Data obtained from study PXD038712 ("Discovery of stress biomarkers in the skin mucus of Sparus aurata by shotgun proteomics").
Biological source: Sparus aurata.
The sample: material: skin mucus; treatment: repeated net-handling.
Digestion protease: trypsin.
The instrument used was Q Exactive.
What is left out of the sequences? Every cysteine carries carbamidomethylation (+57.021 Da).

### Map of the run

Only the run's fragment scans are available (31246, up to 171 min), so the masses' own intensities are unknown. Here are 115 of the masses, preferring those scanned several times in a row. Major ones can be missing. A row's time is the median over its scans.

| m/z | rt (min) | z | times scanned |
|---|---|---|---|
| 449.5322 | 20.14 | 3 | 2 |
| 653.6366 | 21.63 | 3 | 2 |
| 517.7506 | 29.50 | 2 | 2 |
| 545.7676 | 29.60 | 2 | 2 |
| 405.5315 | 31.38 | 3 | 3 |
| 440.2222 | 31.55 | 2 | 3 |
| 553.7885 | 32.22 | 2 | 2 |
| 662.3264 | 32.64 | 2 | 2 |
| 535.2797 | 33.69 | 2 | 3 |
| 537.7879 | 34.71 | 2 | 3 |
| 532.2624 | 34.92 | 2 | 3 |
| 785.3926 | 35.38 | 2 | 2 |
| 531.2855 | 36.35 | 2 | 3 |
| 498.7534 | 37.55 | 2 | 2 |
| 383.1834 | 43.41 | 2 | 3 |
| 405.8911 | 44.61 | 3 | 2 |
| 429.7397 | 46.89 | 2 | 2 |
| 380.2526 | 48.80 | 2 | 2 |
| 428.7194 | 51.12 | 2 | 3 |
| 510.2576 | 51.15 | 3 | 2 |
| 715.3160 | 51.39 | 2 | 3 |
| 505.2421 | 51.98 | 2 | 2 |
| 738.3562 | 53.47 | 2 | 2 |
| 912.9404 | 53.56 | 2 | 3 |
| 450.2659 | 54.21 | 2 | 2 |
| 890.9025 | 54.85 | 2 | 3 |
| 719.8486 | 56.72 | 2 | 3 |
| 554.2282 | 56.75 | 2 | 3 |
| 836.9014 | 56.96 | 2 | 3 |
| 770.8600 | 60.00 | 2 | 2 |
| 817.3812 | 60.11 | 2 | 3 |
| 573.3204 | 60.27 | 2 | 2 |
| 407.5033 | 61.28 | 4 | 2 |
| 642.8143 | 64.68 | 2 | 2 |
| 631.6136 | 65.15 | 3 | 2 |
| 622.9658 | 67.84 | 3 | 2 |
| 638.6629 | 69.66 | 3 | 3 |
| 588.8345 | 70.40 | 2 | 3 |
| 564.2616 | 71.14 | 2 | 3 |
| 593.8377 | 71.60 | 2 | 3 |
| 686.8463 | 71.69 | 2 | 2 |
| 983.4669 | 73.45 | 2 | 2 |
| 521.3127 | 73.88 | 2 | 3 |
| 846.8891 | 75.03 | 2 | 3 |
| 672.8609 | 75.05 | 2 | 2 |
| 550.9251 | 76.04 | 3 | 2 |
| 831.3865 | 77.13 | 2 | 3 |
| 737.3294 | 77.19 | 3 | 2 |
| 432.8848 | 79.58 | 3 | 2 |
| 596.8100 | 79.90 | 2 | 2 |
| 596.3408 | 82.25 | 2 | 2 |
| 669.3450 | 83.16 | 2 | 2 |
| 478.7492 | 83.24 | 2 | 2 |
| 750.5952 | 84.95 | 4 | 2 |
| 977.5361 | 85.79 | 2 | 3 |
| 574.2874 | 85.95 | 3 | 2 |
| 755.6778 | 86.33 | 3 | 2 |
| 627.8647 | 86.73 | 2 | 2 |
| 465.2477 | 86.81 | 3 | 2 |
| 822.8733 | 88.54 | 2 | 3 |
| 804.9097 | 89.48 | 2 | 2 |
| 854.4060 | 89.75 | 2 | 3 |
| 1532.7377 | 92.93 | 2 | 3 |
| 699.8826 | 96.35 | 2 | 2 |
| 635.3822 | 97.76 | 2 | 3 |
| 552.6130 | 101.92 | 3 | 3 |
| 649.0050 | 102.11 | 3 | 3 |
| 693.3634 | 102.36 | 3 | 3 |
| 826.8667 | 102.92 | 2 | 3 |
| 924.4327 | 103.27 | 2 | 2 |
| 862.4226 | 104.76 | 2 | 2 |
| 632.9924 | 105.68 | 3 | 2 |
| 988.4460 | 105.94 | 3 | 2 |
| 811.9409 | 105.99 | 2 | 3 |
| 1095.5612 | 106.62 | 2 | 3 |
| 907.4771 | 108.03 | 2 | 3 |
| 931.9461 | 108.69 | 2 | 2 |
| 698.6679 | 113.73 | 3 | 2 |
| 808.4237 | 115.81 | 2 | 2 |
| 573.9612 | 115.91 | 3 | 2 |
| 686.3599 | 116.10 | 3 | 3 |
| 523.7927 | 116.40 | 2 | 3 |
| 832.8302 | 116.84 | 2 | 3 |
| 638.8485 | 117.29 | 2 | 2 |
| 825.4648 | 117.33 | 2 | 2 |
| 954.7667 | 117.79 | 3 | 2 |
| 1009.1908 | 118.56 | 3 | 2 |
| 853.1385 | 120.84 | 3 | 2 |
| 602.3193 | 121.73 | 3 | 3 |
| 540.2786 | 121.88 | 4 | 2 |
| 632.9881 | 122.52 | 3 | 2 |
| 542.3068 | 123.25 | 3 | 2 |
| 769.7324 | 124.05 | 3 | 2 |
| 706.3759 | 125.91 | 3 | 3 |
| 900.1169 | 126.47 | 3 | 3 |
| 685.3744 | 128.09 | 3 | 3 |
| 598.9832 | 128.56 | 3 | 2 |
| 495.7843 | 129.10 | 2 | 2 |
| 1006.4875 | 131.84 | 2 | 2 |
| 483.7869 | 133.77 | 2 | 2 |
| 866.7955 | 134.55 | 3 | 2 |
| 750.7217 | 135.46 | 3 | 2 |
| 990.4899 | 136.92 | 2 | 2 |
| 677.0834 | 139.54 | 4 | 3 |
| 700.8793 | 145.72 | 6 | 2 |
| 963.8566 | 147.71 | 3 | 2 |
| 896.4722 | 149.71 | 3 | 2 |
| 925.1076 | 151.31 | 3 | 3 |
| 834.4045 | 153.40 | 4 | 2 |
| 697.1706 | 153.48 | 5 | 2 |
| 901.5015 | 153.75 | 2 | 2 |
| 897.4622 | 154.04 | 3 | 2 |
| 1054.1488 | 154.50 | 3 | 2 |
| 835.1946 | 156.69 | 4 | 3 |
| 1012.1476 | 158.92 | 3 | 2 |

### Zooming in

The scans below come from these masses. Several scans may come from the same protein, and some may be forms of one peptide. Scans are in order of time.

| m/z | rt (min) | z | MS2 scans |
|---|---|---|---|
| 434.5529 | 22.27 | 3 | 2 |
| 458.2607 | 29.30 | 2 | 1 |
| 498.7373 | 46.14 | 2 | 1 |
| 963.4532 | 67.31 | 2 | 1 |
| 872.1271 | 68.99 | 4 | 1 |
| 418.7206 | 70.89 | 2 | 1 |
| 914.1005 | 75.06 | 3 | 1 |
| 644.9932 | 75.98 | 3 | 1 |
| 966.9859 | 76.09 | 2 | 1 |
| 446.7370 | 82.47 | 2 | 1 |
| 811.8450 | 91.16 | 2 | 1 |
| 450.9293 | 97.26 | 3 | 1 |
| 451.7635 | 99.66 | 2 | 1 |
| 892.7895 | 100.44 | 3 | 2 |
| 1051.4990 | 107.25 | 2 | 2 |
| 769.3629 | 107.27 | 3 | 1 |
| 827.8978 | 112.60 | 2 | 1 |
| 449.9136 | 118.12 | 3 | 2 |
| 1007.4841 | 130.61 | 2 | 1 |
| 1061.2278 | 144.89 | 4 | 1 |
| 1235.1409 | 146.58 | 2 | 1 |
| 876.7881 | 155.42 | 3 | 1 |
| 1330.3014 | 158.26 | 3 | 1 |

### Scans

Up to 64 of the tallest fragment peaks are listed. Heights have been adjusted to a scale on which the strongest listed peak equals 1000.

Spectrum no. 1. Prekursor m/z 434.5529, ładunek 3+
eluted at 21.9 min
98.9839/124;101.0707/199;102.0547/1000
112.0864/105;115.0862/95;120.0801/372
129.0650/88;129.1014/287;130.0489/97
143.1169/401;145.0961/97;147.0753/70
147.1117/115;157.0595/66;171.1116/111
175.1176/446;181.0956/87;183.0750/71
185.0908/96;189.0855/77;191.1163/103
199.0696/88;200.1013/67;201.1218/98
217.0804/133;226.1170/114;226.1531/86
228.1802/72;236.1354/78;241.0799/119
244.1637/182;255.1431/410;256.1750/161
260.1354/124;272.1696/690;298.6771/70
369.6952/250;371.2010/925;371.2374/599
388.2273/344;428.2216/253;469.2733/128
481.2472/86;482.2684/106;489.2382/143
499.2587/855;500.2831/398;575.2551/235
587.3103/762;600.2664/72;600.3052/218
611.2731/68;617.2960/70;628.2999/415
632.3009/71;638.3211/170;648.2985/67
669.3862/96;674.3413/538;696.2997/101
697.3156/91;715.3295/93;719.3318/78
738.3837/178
Possible identities: {"RVDQESSEVPR": "99%"}
Source protein: B30.2/SPRY domain-containing protein (A0A671XCN8)
Assignments: 102.0547 [immonium E], 371.2010 [b3+], 499.2587 [b4+], 587.3103 [y5+], 272.1696 [y2+], 371.2374 [y3+], 674.3413 [y6+], 175.1176 [y1+], 628.2999 [b5+], 255.1431 [y2-NH3+], 500.2831 [y4+], 120.0801 [b2-NH3++], 600.3052 [a5+], 101.0707 [immonium Q], 256.1750 [b2+], 217.0804 [internal ES], 482.2684 [y4-H2O+], 112.0864 [immonium R-NH3], 715.3295 [b6+], 697.3156 [b6-H2O+], 199.0696 [internal ES-H2O], 481.2472 [b4-H2O+], 189.0855 [internal ES-CO], 228.1802 [a2+], 611.2731 [b5-NH3+]

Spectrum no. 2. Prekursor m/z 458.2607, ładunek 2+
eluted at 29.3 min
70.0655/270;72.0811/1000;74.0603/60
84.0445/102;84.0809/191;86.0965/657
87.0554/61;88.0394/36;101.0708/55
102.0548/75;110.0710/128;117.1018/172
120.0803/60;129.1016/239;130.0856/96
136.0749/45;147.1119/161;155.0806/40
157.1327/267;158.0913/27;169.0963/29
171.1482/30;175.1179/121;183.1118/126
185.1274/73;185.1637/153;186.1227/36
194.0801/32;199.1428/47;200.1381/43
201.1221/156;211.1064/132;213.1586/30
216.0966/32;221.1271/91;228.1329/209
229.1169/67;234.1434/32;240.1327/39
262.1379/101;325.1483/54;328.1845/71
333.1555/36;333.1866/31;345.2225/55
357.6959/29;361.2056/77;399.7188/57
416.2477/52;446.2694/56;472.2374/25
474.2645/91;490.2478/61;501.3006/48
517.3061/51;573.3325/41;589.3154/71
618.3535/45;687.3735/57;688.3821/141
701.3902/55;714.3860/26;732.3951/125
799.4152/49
Possible identities: {"VQVVEVDK": "99%"}
Source protein: Glycine cleavage system P protein (GLDC, A0A671UM37)
Assignments: 72.0811 [immonium V], 129.1016 [y1-H2O+], 228.1329 [b2+], 84.0809 [immonium K-NH3], 147.1119 [y1+], 688.3821 [y6+], 211.1064 [b2-NH3+], 84.0445 [immonium E-H2O], 262.1379 [y2+], 130.0856 [y1-NH3+], 361.2056 [y3+], 102.0548 [immonium E], 589.3154 [y5+], 328.1845 [internal VVE], 490.2478 [y4+], 399.7188 [y7-H2O++], 101.0708 [immonium Q], 799.4152 [y7-NH3+], 200.1381 [a2+], 88.0394 [immonium D], 472.2374 [y4-H2O+]

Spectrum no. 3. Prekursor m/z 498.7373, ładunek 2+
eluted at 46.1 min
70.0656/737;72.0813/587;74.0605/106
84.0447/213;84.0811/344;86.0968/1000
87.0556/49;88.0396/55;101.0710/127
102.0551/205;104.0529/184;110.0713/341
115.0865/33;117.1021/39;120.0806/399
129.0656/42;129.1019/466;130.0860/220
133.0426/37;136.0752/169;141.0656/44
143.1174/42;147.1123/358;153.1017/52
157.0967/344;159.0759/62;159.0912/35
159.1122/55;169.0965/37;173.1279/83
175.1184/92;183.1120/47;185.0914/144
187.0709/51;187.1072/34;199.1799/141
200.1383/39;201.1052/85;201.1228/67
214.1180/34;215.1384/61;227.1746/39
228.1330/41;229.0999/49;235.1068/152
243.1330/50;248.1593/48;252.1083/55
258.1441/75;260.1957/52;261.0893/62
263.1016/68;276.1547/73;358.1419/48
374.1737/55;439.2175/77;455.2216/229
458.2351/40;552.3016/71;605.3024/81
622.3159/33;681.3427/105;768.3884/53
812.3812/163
Possible identities: {"SPMELYEK": "99%"}
Source protein: Tryptophan--tRNA ligase, cytoplasmic (WARS1, A0A671TUI4)
Assignments: 86.0968 [immonium L/I], 70.0656 [immonium P], 129.1019 [y1-H2O+], 147.1123 [y1+], 157.0967 [a2+], 84.0811 [immonium K-NH3], 455.2216 [y7++], 130.0860 [y1-NH3+], 84.0447 [immonium E-H2O], 102.0551 [immonium E], 104.0529 [immonium M], 136.0752 [immonium Y], 812.3812 [y6+], 185.0914 [b2+], 681.3427 [y5+], 201.1052 [internal PM-CO], 439.2175 [y3+], 258.1441 [y2-H2O+], 276.1547 [y2+], 552.3016 [y4+], 261.0893 [internal ME], 215.1384 [internal EL-CO], 374.1737 [internal MEL], 243.1330 [internal EL], 229.0999 [internal PM], 358.1419 [internal PME]

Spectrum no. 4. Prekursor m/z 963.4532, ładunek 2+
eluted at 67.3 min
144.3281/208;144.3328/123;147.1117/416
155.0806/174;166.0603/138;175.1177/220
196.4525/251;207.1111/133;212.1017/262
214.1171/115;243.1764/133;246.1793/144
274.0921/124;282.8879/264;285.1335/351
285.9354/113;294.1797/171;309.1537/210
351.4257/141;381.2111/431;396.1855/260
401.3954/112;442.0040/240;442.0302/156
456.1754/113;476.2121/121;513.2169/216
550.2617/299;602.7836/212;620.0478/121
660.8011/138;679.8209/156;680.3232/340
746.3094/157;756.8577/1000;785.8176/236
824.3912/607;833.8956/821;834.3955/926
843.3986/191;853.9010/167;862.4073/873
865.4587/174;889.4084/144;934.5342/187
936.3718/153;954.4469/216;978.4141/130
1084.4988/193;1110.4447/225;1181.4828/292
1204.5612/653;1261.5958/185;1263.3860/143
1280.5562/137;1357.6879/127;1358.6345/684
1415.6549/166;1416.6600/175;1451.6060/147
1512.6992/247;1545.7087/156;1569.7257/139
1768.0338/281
Possible identities: {"PASTGPGPGPGPEPSCVSFK": "99%"}
Source protein: B30.2/SPRY domain-containing protein (A0A671XCN8)
Assignments: 756.8577 [y15++], 1358.6345 [y13+], 1204.5612 [y11+], 824.3912 [y7+], 381.2111 [y3+], 147.1117 [y1+], 550.2617 [b7-H2O+], 212.1017 [internal GPG], 396.1855 [b5-H2O+], 1512.6992 [y15+], 954.4469 [precursor-H2O++], 602.7836 [y11++], 309.1537 [internal GPGP], 1084.4988 [b13-H2O+], 1416.6600 [y14+ iso1], 294.1797 [y2+], 1415.6549 [y14+], 679.8209 [y13++], 1569.7257 [y16+]

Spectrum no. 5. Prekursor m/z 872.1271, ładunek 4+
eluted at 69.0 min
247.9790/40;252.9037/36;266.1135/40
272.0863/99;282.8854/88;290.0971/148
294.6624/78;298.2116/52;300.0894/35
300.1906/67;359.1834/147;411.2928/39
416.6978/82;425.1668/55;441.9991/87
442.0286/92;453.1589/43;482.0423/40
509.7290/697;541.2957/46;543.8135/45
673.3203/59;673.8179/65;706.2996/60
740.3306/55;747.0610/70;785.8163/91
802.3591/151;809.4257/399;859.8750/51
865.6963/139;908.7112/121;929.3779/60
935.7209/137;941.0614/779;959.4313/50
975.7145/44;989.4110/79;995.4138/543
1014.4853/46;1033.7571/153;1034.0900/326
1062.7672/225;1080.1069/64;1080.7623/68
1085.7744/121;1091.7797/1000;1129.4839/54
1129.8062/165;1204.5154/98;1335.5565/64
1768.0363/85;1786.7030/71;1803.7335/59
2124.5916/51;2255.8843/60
Possible identities: {"VLSSDYPECSESQREDEEVLDGEDEEQRR": "99%"}
Source protein: B30.2/SPRY domain-containing protein (A0A671XCN8)
Assignments: 1091.7797 [y27+++], 941.0614 [y23+++], 509.7290 [y8++], 995.4138 [y24+++], 1034.0900 [y25+++ iso1], 1062.7672 [y26+++], 1033.7571 [y25+++], 802.3591 [y13++], 290.0971 [internal SSD], 359.1834 [y5++], 865.6963 [y21+++], 908.7112 [y22+++], 272.0863 [internal SSD-H2O], 416.6978 [y6++], 294.6624 [y4++], 300.1906 [b3+], 673.8179 [y11++ iso1], 673.3203 [y11++], 740.3306 [y18+++], 1129.4839 [y28+++], 859.8750 [y14++], 453.1589 [internal SSDY]

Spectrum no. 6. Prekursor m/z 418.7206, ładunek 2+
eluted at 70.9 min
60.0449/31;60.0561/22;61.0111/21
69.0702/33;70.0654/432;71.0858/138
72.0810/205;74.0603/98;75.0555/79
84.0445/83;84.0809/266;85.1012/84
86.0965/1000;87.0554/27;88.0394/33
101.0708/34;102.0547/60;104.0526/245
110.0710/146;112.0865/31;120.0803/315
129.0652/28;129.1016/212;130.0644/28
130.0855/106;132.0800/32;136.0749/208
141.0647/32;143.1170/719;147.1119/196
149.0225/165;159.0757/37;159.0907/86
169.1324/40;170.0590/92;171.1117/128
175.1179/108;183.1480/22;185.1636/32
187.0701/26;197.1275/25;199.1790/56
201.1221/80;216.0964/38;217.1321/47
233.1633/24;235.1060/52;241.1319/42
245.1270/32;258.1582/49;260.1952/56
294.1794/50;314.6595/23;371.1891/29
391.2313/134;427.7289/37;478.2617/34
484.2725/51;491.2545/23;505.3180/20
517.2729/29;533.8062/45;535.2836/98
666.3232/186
Possible identities: {"GIMGSPFK": "99%"}
Source protein: Glycine cleavage system P protein (GLDC, A0A671UM37)
Assignments: 86.0965 [immonium L/I], 143.1170 [a2+], 70.0654 [immonium P], 120.0803 [immonium F], 84.0809 [immonium K-NH3], 104.0526 [immonium M], 129.1016 [y1-H2O+], 147.1119 [y1+], 666.3232 [y6+], 391.2313 [y3+], 171.1117 [b2+], 130.0855 [y1-NH3+], 535.2836 [y5+], 294.1794 [y2+], 217.1321 [internal PF-CO], 478.2617 [y4+], 245.1270 [internal PF], 60.0449 [immonium S], 517.2729 [y5-H2O+]

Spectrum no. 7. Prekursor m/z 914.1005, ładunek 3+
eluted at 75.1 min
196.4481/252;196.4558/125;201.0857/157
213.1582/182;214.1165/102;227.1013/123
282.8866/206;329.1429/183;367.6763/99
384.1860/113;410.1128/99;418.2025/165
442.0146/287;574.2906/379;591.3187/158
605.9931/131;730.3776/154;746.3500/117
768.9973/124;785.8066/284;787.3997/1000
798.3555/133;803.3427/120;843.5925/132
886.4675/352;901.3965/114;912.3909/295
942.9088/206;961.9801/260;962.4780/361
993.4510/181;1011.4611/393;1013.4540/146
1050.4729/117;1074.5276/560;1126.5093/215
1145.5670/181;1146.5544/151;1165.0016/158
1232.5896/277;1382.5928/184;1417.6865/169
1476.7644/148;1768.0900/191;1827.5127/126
Possible identities: {"SVMNHSQQVGGPTGQSAGMVGGVGVGGER": "90%"}
Source protein: CCR4-NOT transcription complex subunit 2 (CNOT2, A0A671WLJ3)
Assignments: 787.3997 [y9+], 1074.5276 [y12+], 1011.4611 [b9+], 574.2906 [y6+], 886.4675 [y10+], 912.3909 [b8+], 1232.5896 [y14+], 1145.5670 [y13+], 993.4510 [b9-H2O+], 1417.6865 [y16+], 418.2025 [y4+], 730.3776 [y8+], 798.3555 [b16++], 1050.4729 [b10-H2O+], 384.1860 [internal PTGQ], 214.1165 [internal VGG]

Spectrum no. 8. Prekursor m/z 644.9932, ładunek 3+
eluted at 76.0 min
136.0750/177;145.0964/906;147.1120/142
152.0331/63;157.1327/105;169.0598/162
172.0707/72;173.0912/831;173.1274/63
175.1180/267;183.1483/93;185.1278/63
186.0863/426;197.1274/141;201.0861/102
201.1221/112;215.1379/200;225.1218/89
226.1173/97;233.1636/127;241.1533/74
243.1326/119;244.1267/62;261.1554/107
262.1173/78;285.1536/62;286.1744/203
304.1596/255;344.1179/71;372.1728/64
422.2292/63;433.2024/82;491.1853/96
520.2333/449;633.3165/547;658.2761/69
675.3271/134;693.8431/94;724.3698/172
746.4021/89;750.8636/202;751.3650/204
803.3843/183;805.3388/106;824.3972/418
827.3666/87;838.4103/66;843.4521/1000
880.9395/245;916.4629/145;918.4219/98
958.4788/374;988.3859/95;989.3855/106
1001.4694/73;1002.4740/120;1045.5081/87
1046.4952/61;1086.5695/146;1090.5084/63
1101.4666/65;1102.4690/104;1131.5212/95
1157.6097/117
Possible identities: {"TAIFNNDAKDPIISEER": "99%"}
Source protein: Eukaryotic translation initiation factor 3 subunit B (EIF3B, A0A671UYD8)
Assignments: 843.4521 [y7+], 145.0964 [a2+], 173.0912 [b2+], 633.3165 [y5+], 520.2333 [y4+], 824.3972 [y14++], 958.4788 [y8+], 175.1180 [y1+], 304.1596 [y2+], 880.9395 [y15++], 751.3650 [y13++ iso1], 286.1744 [b3+], 750.8636 [y13++], 1086.5695 [y9+], 916.4629 [y16++], 1157.6097 [y10+], 201.1221 [internal IS], 157.1327 [internal AI-CO], 491.1853 [internal FNND], 693.8431 [y12++], 746.4021 [y6+], 433.2024 [y3+], 262.1173 [internal FN], 344.1179 [internal NND], 185.1278 [internal AI], 1090.5084 [b10+], 173.1274 [internal IS-CO], 422.2292 [y7++], 244.1267 [internal KD]

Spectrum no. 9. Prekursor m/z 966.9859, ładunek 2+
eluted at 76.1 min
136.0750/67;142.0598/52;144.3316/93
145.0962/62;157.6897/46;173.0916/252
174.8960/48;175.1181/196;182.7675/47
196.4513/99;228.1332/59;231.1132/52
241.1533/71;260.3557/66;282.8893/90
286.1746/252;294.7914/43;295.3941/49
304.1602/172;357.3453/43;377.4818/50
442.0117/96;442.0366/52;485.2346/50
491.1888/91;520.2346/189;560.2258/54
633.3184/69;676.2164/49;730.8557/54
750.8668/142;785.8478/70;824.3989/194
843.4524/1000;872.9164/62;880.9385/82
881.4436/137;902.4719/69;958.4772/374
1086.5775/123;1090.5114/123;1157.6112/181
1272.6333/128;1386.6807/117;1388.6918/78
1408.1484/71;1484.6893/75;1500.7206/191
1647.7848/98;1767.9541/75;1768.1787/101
The same neutral mass as scan 8, at another charge and at about the same time. The peaks in common include that scan's y5+, y7+, y8+, y9+, y10+, y13++, y14++ and y15++.
Possible identities: {"TAIFNNDAKDPIISEER": "99%"}
Source protein: Eukaryotic translation initiation factor 3 subunit B (EIF3B, A0A671UYD8)
Assignments: 843.4524 [y7+], 958.4772 [y8+], 173.0916 [b2+], 286.1746 [b3+], 175.1181 [y1+], 824.3989 [y14++], 1500.7206 [y13+], 520.2346 [y4+], 1157.6112 [y10+], 304.1602 [y2+], 750.8668 [y13++], 881.4436 [y15++ iso1], 1272.6333 [y11+], 1090.5114 [b10+], 1086.5775 [y9+], 1386.6807 [y12+], 1647.7848 [y14+], 491.1888 [internal FNND], 880.9385 [y15++], 633.3184 [y5+], 145.0962 [a2+]

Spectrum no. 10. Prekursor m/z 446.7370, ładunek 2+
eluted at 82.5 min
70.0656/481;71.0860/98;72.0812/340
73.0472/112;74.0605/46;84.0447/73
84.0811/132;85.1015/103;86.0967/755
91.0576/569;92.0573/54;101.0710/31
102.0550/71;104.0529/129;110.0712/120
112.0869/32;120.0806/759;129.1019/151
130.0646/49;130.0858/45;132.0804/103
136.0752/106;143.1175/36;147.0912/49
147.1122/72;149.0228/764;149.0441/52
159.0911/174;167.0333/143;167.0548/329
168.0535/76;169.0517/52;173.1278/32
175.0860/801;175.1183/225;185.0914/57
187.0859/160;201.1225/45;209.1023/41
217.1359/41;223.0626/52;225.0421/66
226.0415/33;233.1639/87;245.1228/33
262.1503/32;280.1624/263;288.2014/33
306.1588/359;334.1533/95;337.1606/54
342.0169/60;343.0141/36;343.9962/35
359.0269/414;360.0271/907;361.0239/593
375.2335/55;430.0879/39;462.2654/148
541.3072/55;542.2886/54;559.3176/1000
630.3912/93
Possible identities: {"FWPSISR": "98%"}
Source protein: Glycine cleavage system P protein (GLDC, A0A671UM37)
Assignments: 559.3176 [y5+], 120.0806 [immonium F], 86.0967 [immonium L/I], 70.0656 [immonium P], 306.1588 [a2+], 280.1624 [y5++], 175.1183 [y1+], 159.0911 [immonium W], 462.2654 [y4+], 334.1533 [b2+], 541.3072 [y5-H2O+], 375.2335 [y3+], 542.2886 [y5-NH3+], 245.1228 [y2-NH3+], 112.0869 [immonium R-NH3], 262.1503 [y2+]

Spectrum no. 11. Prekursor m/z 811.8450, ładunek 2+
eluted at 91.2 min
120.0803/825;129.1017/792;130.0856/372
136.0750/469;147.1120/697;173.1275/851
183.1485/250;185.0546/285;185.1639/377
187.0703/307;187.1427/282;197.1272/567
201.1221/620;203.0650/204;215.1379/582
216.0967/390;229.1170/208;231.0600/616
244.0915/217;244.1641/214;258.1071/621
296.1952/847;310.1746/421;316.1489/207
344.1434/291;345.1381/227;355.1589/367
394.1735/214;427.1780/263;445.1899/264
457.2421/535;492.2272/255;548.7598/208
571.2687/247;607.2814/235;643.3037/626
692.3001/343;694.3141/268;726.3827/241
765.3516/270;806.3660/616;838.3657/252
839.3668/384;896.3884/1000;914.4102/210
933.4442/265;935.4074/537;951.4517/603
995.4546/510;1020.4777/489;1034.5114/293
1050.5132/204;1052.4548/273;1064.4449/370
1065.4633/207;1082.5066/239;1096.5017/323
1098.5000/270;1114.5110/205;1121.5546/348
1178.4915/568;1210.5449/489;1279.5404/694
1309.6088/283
Possible identities: {"DDITNEEYGEFYK": "99%"}
Source protein: Heat shock protein 90, alpha (cytosolic), class B member 1 (HSP90AB1, A0A671UEE4)
Assignments: 120.0803 [immonium F], 129.1017 [y1-H2O+], 147.1120 [y1+], 1279.5404 [y10+], 643.3037 [y5+], 806.3660 [y6+], 231.0600 [b2+], 1178.4915 [y9+], 935.4074 [y7+], 457.2421 [y3+], 136.0750 [immonium Y], 310.1746 [y2+], 130.0856 [y1-NH3+], 1064.4449 [y8+], 344.1434 [b3+], 445.1899 [b4+], 427.1780 [b4-H2O+], 345.1381 [internal TNE], 316.1489 [a3+], 203.0650 [a2+]

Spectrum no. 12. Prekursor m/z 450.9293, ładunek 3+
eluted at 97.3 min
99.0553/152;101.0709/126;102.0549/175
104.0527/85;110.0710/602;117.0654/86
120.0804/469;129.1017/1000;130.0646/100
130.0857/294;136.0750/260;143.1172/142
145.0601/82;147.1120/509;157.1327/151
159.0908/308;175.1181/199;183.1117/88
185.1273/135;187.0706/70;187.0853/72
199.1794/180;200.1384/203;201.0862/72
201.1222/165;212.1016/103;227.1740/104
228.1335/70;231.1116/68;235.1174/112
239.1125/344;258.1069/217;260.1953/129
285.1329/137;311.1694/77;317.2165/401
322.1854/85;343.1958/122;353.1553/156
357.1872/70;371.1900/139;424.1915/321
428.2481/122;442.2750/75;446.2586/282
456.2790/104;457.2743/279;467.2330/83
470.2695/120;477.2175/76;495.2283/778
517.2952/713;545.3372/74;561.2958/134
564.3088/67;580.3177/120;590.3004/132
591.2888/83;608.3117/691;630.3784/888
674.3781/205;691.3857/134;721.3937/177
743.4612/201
Possible identities: {"THNAALILAEGLK": "99%"}
Source protein: Glycine cleavage system P protein (GLDC, A0A671UM37)
Assignments: 129.1017 [y1-H2O+], 630.3784 [y6+], 495.2283 [b5+], 517.2952 [y5+], 608.3117 [b6+], 110.0710 [immonium H], 147.1120 [y1+], 317.2165 [y3+], 239.1125 [b2+], 424.1915 [b4+], 130.0857 [y1-NH3+], 446.2586 [y4+], 258.1069 [internal AEG], 743.4612 [y7+], 199.1794 [internal LI-CO], 721.3937 [b7+], 102.0549 [immonium E], 353.1553 [b3+], 157.1327 [internal AL-CO], 371.1900 [internal LAEG], 185.1273 [internal AL], 590.3004 [b6-H2O+], 260.1953 [y2+], 428.2481 [y4-H2O+], 580.3177 [a6+], 227.1740 [internal LI], 591.2888 [b6-NH3+], 467.2330 [a5+], 477.2175 [b5-H2O+], 201.0862 [internal AE], 187.0706 [internal EG]

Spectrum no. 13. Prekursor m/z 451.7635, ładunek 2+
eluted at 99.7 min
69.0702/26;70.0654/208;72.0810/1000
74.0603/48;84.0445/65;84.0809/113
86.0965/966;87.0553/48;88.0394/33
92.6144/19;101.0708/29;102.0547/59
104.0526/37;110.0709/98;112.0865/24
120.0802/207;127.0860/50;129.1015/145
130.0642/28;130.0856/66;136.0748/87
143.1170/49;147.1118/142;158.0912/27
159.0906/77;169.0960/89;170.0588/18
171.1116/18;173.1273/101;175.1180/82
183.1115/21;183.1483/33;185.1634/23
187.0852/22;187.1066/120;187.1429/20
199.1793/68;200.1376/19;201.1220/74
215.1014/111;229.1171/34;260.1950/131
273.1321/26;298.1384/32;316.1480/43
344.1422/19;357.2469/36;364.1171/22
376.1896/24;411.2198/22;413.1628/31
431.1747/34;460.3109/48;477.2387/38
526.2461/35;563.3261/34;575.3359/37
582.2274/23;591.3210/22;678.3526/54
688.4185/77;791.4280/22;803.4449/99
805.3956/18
Possible identities: {"VDLDSILK": "99%"}
Source protein: Ribonuclease T2 (rnaset2, A0A671Y4N5)
Assignments: 72.0810 [immonium V], 86.0965 [immonium L/I], 129.1015 [y1-H2O+], 147.1118 [y1+], 260.1950 [y2+], 187.1066 [a2+], 84.0809 [immonium K-NH3], 215.1014 [b2+], 173.1273 [internal SI-CO], 803.4449 [y7+], 688.4185 [y6+], 201.1220 [internal SI], 130.0856 [y1-NH3+], 460.3109 [y4+], 316.1480 [internal LDS], 575.3359 [y5+], 431.1747 [internal DLDS], 229.1171 [internal DL], 88.0394 [immonium D], 298.1384 [internal LDS-H2O], 183.1115 [internal SI-H2O], 344.1422 [internal DLD]

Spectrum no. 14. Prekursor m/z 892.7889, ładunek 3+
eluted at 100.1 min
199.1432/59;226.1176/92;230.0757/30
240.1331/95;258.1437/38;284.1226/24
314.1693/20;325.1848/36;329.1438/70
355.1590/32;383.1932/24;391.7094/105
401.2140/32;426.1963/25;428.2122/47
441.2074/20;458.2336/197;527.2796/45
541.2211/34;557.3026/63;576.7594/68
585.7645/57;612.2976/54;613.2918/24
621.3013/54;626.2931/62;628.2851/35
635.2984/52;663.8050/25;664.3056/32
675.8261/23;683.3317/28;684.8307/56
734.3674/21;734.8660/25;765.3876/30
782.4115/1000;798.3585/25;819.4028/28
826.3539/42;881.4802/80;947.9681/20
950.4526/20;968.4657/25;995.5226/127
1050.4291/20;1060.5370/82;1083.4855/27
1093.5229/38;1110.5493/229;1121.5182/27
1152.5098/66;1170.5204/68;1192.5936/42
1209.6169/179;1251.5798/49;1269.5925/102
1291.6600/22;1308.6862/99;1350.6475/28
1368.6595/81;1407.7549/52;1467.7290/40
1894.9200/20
Possible identities: {"EKPQEADGIDSVVVVDNVPQVGPER": "99%"}
Source protein: Eukaryotic translation initiation factor 3 subunit B (EIF3B, A0A671UYD8)
Assignments: 782.4115 [y7+], 1110.5493 [y10+], 458.2336 [y4+], 1209.6169 [y11+], 995.5226 [y9+], 391.7094 [y7++], 1269.5925 [b12+], 1308.6862 [y12+], 240.1331 [b2-H2O+], 226.1176 [internal PQ], 1368.6595 [b13+], 881.4802 [y8+], 329.1438 [internal QEA], 1170.5204 [b11+], 576.7594 [b11-H2O++], 1152.5098 [b11-H2O+], 557.3026 [y5+], 626.2931 [b12-H2O++], 199.1432 [internal VV], 585.7645 [b11++], 684.8307 [b13++], 612.2976 [b5+], 1407.7549 [y13+], 635.2984 [b12++], 1251.5798 [b12-H2O+], 428.2122 [internal VVDN], 1192.5936 [y11-NH3+], 1467.7290 [b14+], 258.1437 [b2+], 1093.5229 [y10-NH3+], 325.1848 [internal VPQ], 541.2211 [internal PQEAD], 401.2140 [y3+], 355.1590 [internal PQE], 230.0757 [internal DN], 765.3876 [y7-NH3+], 683.3317 [b6+], 1350.6475 [b13-H2O+], 1083.4855 [b10+], 798.3585 [b7+], 968.4657 [b9+], 734.8660 [b14++ iso1], 426.1963 [internal PQEA], 284.1226 [internal GPE], 383.1932 [y7-NH3++], 675.8261 [b13-H2O++], 1291.6600 [y12-NH3+], 734.3674 [b14++], 950.4526 [b9-H2O+], 314.1693 [internal VVD], 1894.9200 [b18+], 947.9681 [b18++], 441.2074 [y4-NH3+]

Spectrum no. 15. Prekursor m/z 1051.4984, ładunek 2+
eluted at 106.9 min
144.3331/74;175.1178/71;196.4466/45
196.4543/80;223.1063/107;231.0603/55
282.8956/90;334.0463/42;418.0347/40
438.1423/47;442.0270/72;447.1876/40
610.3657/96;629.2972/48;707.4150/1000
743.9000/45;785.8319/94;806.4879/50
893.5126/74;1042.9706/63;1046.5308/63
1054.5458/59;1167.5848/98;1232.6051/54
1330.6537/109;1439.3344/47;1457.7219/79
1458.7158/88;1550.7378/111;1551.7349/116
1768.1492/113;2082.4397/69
Possible identities: {"SYIGMGYYNCSVPPPIQR": "90%"}
Source protein: Glycine cleavage system P protein (GLDC, A0A671UM37)
Assignments: 707.4150 [y6+], 1551.7349 [y13+ iso1], 1550.7378 [y13+], 1330.6537 [y11+], 223.1063 [a2+], 1167.5848 [y10+], 610.3657 [y5+], 893.5126 [y8+], 175.1178 [y1+], 1042.9706 [precursor-NH3++], 806.4879 [y7+], 438.1423 [internal YNC]

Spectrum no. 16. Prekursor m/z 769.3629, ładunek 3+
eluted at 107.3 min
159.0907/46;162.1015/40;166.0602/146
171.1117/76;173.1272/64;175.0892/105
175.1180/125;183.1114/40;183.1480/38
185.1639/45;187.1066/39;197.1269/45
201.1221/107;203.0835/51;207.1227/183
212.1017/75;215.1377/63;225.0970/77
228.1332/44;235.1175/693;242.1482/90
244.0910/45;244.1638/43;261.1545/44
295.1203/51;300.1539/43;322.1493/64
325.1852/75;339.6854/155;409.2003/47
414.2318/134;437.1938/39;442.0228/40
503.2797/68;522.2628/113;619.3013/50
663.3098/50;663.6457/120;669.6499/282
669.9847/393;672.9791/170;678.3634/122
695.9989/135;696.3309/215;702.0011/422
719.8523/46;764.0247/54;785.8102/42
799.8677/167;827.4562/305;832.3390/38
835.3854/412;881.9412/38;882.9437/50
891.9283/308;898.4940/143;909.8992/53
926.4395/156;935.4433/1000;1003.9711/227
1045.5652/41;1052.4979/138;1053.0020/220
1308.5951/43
Possible identities: {"MAPHSLACIASSTWDRPYSR": "99%"}
Source protein: Glycine cleavage system P protein (GLDC, A0A671UM37)
Assignments: 935.4433 [y16++], 702.0011 [y18+++], 835.3854 [y14++], 669.9847 [y17+++ iso1], 891.9283 [y15++], 669.6499 [y17+++], 1003.9711 [y17++], 799.8677 [y13++], 926.4395 [y16-H2O++], 339.6854 [y5++], 1052.4979 [b10+], 175.1180 [y1+], 678.3634 [y5+], 522.2628 [y4+], 175.0892 [a2+], 322.1493 [internal PHS], 203.0835 [b2+], 619.3013 [b6-H2O+], 663.3098 [y11++], 409.2003 [a4+], 159.0907 [immonium W], 719.8523 [y12++], 1308.5951 [y11-NH3+], 437.1938 [b4+]

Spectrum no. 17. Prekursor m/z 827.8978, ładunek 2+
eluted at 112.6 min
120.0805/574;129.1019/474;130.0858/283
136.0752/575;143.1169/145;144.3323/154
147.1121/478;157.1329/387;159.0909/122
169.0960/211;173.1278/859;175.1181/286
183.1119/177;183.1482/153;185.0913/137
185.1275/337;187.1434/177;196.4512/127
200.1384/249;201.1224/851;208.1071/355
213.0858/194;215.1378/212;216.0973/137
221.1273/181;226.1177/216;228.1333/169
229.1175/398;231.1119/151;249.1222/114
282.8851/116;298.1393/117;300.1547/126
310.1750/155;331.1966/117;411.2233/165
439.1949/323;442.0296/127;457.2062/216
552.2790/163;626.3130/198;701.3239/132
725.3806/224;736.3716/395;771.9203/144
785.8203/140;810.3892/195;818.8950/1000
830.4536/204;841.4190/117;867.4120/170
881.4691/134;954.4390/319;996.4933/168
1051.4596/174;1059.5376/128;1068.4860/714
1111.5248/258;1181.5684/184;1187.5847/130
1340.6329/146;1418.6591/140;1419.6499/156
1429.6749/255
Possible identities: {"QPFTINSMSGFGVNR": "90%"}
Source protein: CCR4-NOT transcription complex subunit 2 (CNOT2, A0A671WLJ3)
Assignments: 818.8950 [precursor-H2O++], 1068.4860 [y10+], 120.0805 [immonium F], 736.3716 [y7+], 208.1071 [b2-H2O+], 954.4390 [y9+], 175.1181 [y1+], 1429.6749 [y13+], 457.2062 [b4-NH3+], 226.1177 [b2+], 1181.5684 [y11+], 1051.4596 [y10-NH3+], 867.4120 [y8+]

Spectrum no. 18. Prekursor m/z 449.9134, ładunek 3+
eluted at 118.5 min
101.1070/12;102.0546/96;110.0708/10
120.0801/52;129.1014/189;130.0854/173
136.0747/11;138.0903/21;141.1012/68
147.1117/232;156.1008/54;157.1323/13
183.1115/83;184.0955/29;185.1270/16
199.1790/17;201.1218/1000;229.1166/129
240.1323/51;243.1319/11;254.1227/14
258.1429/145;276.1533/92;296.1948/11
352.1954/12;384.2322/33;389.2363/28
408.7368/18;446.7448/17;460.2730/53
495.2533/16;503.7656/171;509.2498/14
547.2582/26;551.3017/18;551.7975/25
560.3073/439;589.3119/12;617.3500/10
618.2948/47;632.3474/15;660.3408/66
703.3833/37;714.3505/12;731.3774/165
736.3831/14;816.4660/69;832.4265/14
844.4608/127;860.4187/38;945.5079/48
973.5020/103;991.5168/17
Possible identities: {"DLLNRFEALEK": "99%"}
Source protein: glutathione transferase (GSTM3, A0A671TME4)
Assignments: 201.1218 [a2+], 560.3073 [y9++], 147.1117 [y1+], 129.1014 [y1-H2O+], 130.0854 [y1-NH3+], 503.7656 [y8++], 258.1429 [y2-H2O+], 229.1166 [b2+], 102.0546 [immonium E], 276.1533 [y2+], 460.2730 [y4+], 120.0801 [immonium F], 384.2322 [internal LNR], 389.2363 [y3+], 547.2582 [internal NRFE], 551.7975 [y9-NH3++], 551.3017 [y9-H2O++], 446.7448 [y7++], 185.1270 [internal AL], 495.2533 [y8-NH3++], 736.3831 [y6+], 157.1323 [internal AL-CO], 589.3119 [y5+], 101.1070 [immonium K], 243.1319 [internal LE]

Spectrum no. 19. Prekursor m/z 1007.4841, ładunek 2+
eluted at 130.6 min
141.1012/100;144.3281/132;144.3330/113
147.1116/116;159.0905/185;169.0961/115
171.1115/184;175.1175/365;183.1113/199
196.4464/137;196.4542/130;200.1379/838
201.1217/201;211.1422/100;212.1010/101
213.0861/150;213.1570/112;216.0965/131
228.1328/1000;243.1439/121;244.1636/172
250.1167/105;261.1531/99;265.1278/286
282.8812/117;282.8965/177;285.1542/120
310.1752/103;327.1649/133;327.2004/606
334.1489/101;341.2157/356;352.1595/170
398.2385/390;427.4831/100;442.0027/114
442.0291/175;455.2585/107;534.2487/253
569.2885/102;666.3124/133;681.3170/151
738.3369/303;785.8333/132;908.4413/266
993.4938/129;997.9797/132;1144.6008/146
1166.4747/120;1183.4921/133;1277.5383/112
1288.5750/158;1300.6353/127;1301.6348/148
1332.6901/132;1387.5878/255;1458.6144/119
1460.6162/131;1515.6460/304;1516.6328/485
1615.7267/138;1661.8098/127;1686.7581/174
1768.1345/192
Possible identities: unidentified

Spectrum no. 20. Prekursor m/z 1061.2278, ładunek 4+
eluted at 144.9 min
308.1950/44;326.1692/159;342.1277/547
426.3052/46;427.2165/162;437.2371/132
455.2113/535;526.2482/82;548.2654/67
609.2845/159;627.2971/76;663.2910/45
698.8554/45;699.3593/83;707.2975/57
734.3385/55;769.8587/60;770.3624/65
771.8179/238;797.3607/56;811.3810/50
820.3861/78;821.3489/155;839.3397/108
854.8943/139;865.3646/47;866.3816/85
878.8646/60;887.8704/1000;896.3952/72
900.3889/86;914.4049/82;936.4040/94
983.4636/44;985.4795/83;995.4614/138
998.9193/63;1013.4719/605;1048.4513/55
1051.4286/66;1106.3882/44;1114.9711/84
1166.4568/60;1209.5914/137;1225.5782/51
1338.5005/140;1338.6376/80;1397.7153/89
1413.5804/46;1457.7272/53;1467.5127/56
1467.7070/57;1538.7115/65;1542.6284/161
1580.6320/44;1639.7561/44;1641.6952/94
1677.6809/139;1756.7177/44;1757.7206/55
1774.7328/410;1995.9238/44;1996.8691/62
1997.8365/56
Possible identities: {"LGLGIDDDDVPVEEATSTSVPDEIPPLEGDDDASRMEEVD": "90%"}
Source protein: Heat shock protein 90, alpha (cytosolic), class B member 1 (HSP90AB1, A0A671UEE4)
Assignments: 887.8704 [y16++], 1013.4719 [b10+], 342.1277 [internal PDE], 455.2113 [internal PVEE], 1774.7328 [y16+], 326.1692 [internal PVE], 609.2845 [internal PPLEGD], 1338.5005 [y12+], 1677.6809 [y15+], 995.4614 [b10-H2O+], 1209.5914 [b12+], 437.2371 [internal EIPP], 839.3397 [y15++], 936.4040 [y8+], 1114.9711 [y20++], 985.4795 [a10+], 914.4049 [b9+], 526.2482 [internal PVEEA], 1338.6376 [b13+], 627.2971 [internal PVEEAT], 896.3952 [b9-H2O+], 1051.4286 [y9+], 1538.7115 [b15+], 1996.8691 [b38-NH3++], 1166.4568 [y10+], 878.8646 [y16-H2O++], 1757.7206 [y16-NH3+], 865.3646 [y7+], 1580.6320 [y14+], 1756.7177 [y16-H2O+], 308.1950 [internal IPP], 1995.9238 [b20-H2O+], 1639.7561 [b16+]

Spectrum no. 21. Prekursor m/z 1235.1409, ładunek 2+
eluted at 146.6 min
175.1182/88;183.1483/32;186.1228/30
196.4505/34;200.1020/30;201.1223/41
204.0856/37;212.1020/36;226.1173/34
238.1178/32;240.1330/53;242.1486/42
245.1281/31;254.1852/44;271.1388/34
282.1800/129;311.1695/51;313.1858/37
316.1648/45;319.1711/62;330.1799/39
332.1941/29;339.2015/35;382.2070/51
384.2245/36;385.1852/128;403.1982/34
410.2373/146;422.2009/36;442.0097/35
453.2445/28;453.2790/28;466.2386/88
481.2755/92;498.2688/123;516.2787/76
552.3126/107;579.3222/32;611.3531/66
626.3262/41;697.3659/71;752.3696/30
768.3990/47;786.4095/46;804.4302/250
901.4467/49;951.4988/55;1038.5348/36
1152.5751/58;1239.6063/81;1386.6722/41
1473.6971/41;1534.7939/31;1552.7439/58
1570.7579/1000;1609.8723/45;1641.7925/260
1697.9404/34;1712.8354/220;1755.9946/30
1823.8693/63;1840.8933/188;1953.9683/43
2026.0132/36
Possible identities: {"ISFPAIQAAPSFSNSFPQIFGSR": "90%"}
Source protein: Tryptophan--tRNA ligase, cytoplasmic (WARS1, A0A671TUI4)
Assignments: 1570.7579 [y14+], 1641.7925 [y15+], 804.4302 [y7+], 1712.8354 [y16+], 1840.8933 [y17+], 410.2373 [internal PAIQ], 282.1800 [internal PAI], 498.2688 [b5-H2O+], 552.3126 [internal PAIQAA], 481.2755 [internal PAIQA], 175.1182 [y1+], 466.2386 [y4+], 1239.6063 [y11+], 516.2787 [b5+], 611.3531 [b6-H2O+], 1823.8693 [y17-NH3+], 319.1711 [y3+], 1552.7439 [y14-H2O+], 1152.5751 [y10+], 951.4988 [y8+], 240.1330 [internal AAP], 316.1648 [internal FPA], 1953.9683 [y18+], 242.1486 [internal IQ], 1473.6971 [y13+], 201.1223 [b2+], 1386.6722 [y12+], 330.1799 [b3-H2O+], 313.1858 [internal AIQ], 1038.5348 [y9+], 384.2245 [internal AIQA], 339.2015 [internal PQI], 403.1982 [internal SFPA], 271.1388 [internal QAA], 226.1173 [internal PQ], 579.3222 [y5+], 245.1281 [internal FP], 200.1020 [internal QA]

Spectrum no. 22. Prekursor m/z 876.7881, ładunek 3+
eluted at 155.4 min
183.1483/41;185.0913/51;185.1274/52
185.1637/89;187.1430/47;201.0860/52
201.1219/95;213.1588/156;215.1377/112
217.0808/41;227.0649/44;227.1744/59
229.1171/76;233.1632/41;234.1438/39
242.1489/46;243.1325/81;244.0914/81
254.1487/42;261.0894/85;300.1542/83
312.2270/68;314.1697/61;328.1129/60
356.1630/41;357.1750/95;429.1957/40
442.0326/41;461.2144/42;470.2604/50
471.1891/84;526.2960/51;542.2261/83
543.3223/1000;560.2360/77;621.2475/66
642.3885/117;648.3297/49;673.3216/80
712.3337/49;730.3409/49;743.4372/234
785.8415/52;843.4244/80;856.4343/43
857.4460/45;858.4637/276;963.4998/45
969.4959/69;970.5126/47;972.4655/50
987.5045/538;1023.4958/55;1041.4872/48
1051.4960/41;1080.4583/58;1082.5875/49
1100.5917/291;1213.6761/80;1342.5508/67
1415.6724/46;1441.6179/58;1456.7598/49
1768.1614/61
Possible identities: {"EMLDALGLESIDQLIEDTVPASIR": "99%"}
Source protein: Glycine cleavage system P protein (GLDC, A0A671UM37)
Assignments: 543.3223 [y5+], 987.5045 [y9+], 1100.5917 [y10+], 858.4637 [y8+], 743.4372 [y7+], 642.3885 [y6+], 215.1377 [internal LE-CO], 201.1219 [internal SI], 357.1750 [internal IDQ], 261.0894 [b2+], 471.1891 [b4-H2O+], 300.1542 [internal LDA], 542.2261 [b5-H2O+], 243.1325 [internal LE], 244.0914 [internal DQ], 843.4244 [b8+], 673.3216 [b6+], 1213.6761 [y11+], 560.2360 [b5+], 229.1171 [internal LD], 969.4959 [y9-H2O+], 227.1744 [internal LI], 185.1274 [internal AL], 526.2960 [y5-NH3+], 972.4655 [b9+], 470.2604 [internal IDQL], 712.3337 [b7-H2O+], 730.3409 [b7+], 1456.7598 [y13+], 1082.5875 [y10-H2O+], 1041.4872 [b10-H2O+], 242.1489 [internal QL], 1415.6724 [b13+], 356.1630 [b3-H2O+], 217.0808 [internal ES]

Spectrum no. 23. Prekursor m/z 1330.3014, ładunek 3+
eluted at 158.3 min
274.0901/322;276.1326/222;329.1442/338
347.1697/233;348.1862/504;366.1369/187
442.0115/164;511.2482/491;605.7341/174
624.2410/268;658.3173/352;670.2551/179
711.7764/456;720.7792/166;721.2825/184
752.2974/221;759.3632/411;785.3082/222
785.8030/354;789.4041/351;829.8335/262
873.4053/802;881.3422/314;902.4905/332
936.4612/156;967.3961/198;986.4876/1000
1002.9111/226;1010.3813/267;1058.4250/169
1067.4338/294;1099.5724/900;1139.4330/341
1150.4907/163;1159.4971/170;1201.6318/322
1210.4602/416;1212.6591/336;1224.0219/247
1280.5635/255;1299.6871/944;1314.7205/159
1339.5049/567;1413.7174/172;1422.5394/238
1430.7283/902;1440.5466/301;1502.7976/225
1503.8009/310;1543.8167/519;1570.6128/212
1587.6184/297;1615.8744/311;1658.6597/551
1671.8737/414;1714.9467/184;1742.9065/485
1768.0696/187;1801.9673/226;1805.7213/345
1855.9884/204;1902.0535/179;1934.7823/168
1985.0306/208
Possible identities: {"PEEMHQEEEAETFAFQAEIAQLMSLIINTFYSNK": "90%"}
Source protein: Heat shock protein 90, alpha (cytosolic), class B member 1 (HSP90AB1, A0A671UEE4)
Assignments: 986.4876 [y8+], 1299.6871 [y11+], 1430.7283 [y12+], 1099.5724 [y9+], 873.4053 [y7+], 1339.5049 [b11+], 1658.6597 [b14+], 1543.8167 [y13+], 348.1862 [y3+], 511.2482 [y4+], 1742.9065 [y15+], 711.7764 [b12-H2O++], 1210.4602 [b10+], 1671.8737 [y14+], 759.3632 [y6+], 785.8030 [b13-NH3++], 658.3173 [y5+], 1805.7213 [b15+], 1139.4330 [b9+], 329.1442 [internal QAE], 1212.6591 [y10+], 881.3422 [b7+], 1440.5466 [b12+], 1587.6184 [b13+], 1067.4338 [b18++], 624.2410 [b5+], 1010.3813 [b8+], 829.8335 [b14++], 1422.5394 [b12-H2O+], 347.1697 [internal AFQ], 1002.9111 [b17++], 276.1326 [internal FQ], 785.3082 [b13-H2O++], 752.2974 [b6+], 1985.0306 [y17+], 1855.9884 [y16+], 967.3961 [b16++], 721.2825 [b12++ iso1], 670.2551 [b11++], 605.7341 [b10++], 1159.4971 [b20++], 1058.4250 [b18-H2O++], 720.7792 [b12++], 1150.4907 [b20-H2O++]

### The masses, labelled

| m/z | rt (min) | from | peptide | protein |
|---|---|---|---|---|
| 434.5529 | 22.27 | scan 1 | RVDQESSEVPR | B30.2/SPRY domain-containing protein (A0A671XCN8) |
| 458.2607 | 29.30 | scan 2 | VQVVEVDK | GLDC |
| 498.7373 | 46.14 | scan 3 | SPMELYEK | WARS1 |
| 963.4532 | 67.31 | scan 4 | PASTGPGPGPGPEPSCVSFK | B30.2/SPRY domain-containing protein (A0A671XCN8) |
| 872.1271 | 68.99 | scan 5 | VLSSDYPECSESQREDEEVLDGEDEEQRR | B30.2/SPRY domain-containing protein (A0A671XCN8) |
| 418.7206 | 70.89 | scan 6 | GIMGSPFK | GLDC |
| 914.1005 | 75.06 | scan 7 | SVMNHSQQVGGPTGQSAGMVGGVGVGGER | CNOT2 |
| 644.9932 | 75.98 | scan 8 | TAIFNNDAKDPIISEER | EIF3B |
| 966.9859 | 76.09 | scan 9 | TAIFNNDAKDPIISEER | EIF3B |
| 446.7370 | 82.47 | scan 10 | FWPSISR | GLDC |
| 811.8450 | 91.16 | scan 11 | DDITNEEYGEFYK | HSP90AB1 |
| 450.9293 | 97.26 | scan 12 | THNAALILAEGLK | GLDC |
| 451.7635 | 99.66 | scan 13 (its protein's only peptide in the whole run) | VDLDSILK | rnaset2 (rests on one peptide) |
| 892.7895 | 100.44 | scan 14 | EKPQEADGIDSVVVVDNVPQVGPER | EIF3B |
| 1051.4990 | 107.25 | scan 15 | SYIGMGYYNCSVPPPIQR | GLDC |
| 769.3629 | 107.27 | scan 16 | MAPHSLACIASSTWDRPYSR | GLDC |
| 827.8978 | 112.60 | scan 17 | QPFTINSMSGFGVNR | CNOT2 |
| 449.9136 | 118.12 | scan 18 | DLLNRFEALEK | GSTM3 |
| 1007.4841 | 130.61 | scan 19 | not assigned | - |
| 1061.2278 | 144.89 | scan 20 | LGLGIDDDDVPVEEATSTSVPDEIPPLEGDDDASRMEEVD | HSP90AB1 |
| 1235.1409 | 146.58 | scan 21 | ISFPAIQAAPSFSNSFPQIFGSR | WARS1 |
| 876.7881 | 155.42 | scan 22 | EMLDALGLESIDQLIEDTVPASIR | GLDC |
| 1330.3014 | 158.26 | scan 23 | PEEMHQEEEAETFAFQAEIAQLMSLIINTFYSNK | HSP90AB1 |

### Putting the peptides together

- Scans 1, 4 and 5: 3 peptides of B30.2/SPRY domain-containing protein (A0A671XCN8). These scans cover residues 98-117, 220-230 and 266-294 of its 1340 residues.
- Scans 2, 6, 10, 12, 15, 16 and 22: 7 peptides of Glycine cleavage system P protein (GLDC, A0A671UM37). These scans cover residues 76-99, 131-148, 410-422, 506-513, 664-671, 946-965 and 981-987 of its 1018 residues.
- Scans 3 and 21: 2 peptides of Tryptophan--tRNA ligase, cytoplasmic (WARS1, A0A671TUI4). These scans cover residues 13-20 and 283-305 of its 475 residues.
- Scans 7 and 17: 2 peptides of CCR4-NOT transcription complex subunit 2 (CNOT2, A0A671WLJ3). These scans cover residues 123-151 and 186-200 of its 570 residues.
- Scans 8, 9 and 14: 2 peptides of Eukaryotic translation initiation factor 3 subunit B (EIF3B, A0A671UYD8). These scans cover residues 30-54 and 171-187 of its 668 residues.
- Scans 11, 20 and 23: 3 peptides of Heat shock protein 90, alpha (cytosolic), class B member 1 (HSP90AB1, A0A671UEE4). These scans cover residues 55-88, 351-363 and 743-782 of its 782 residues.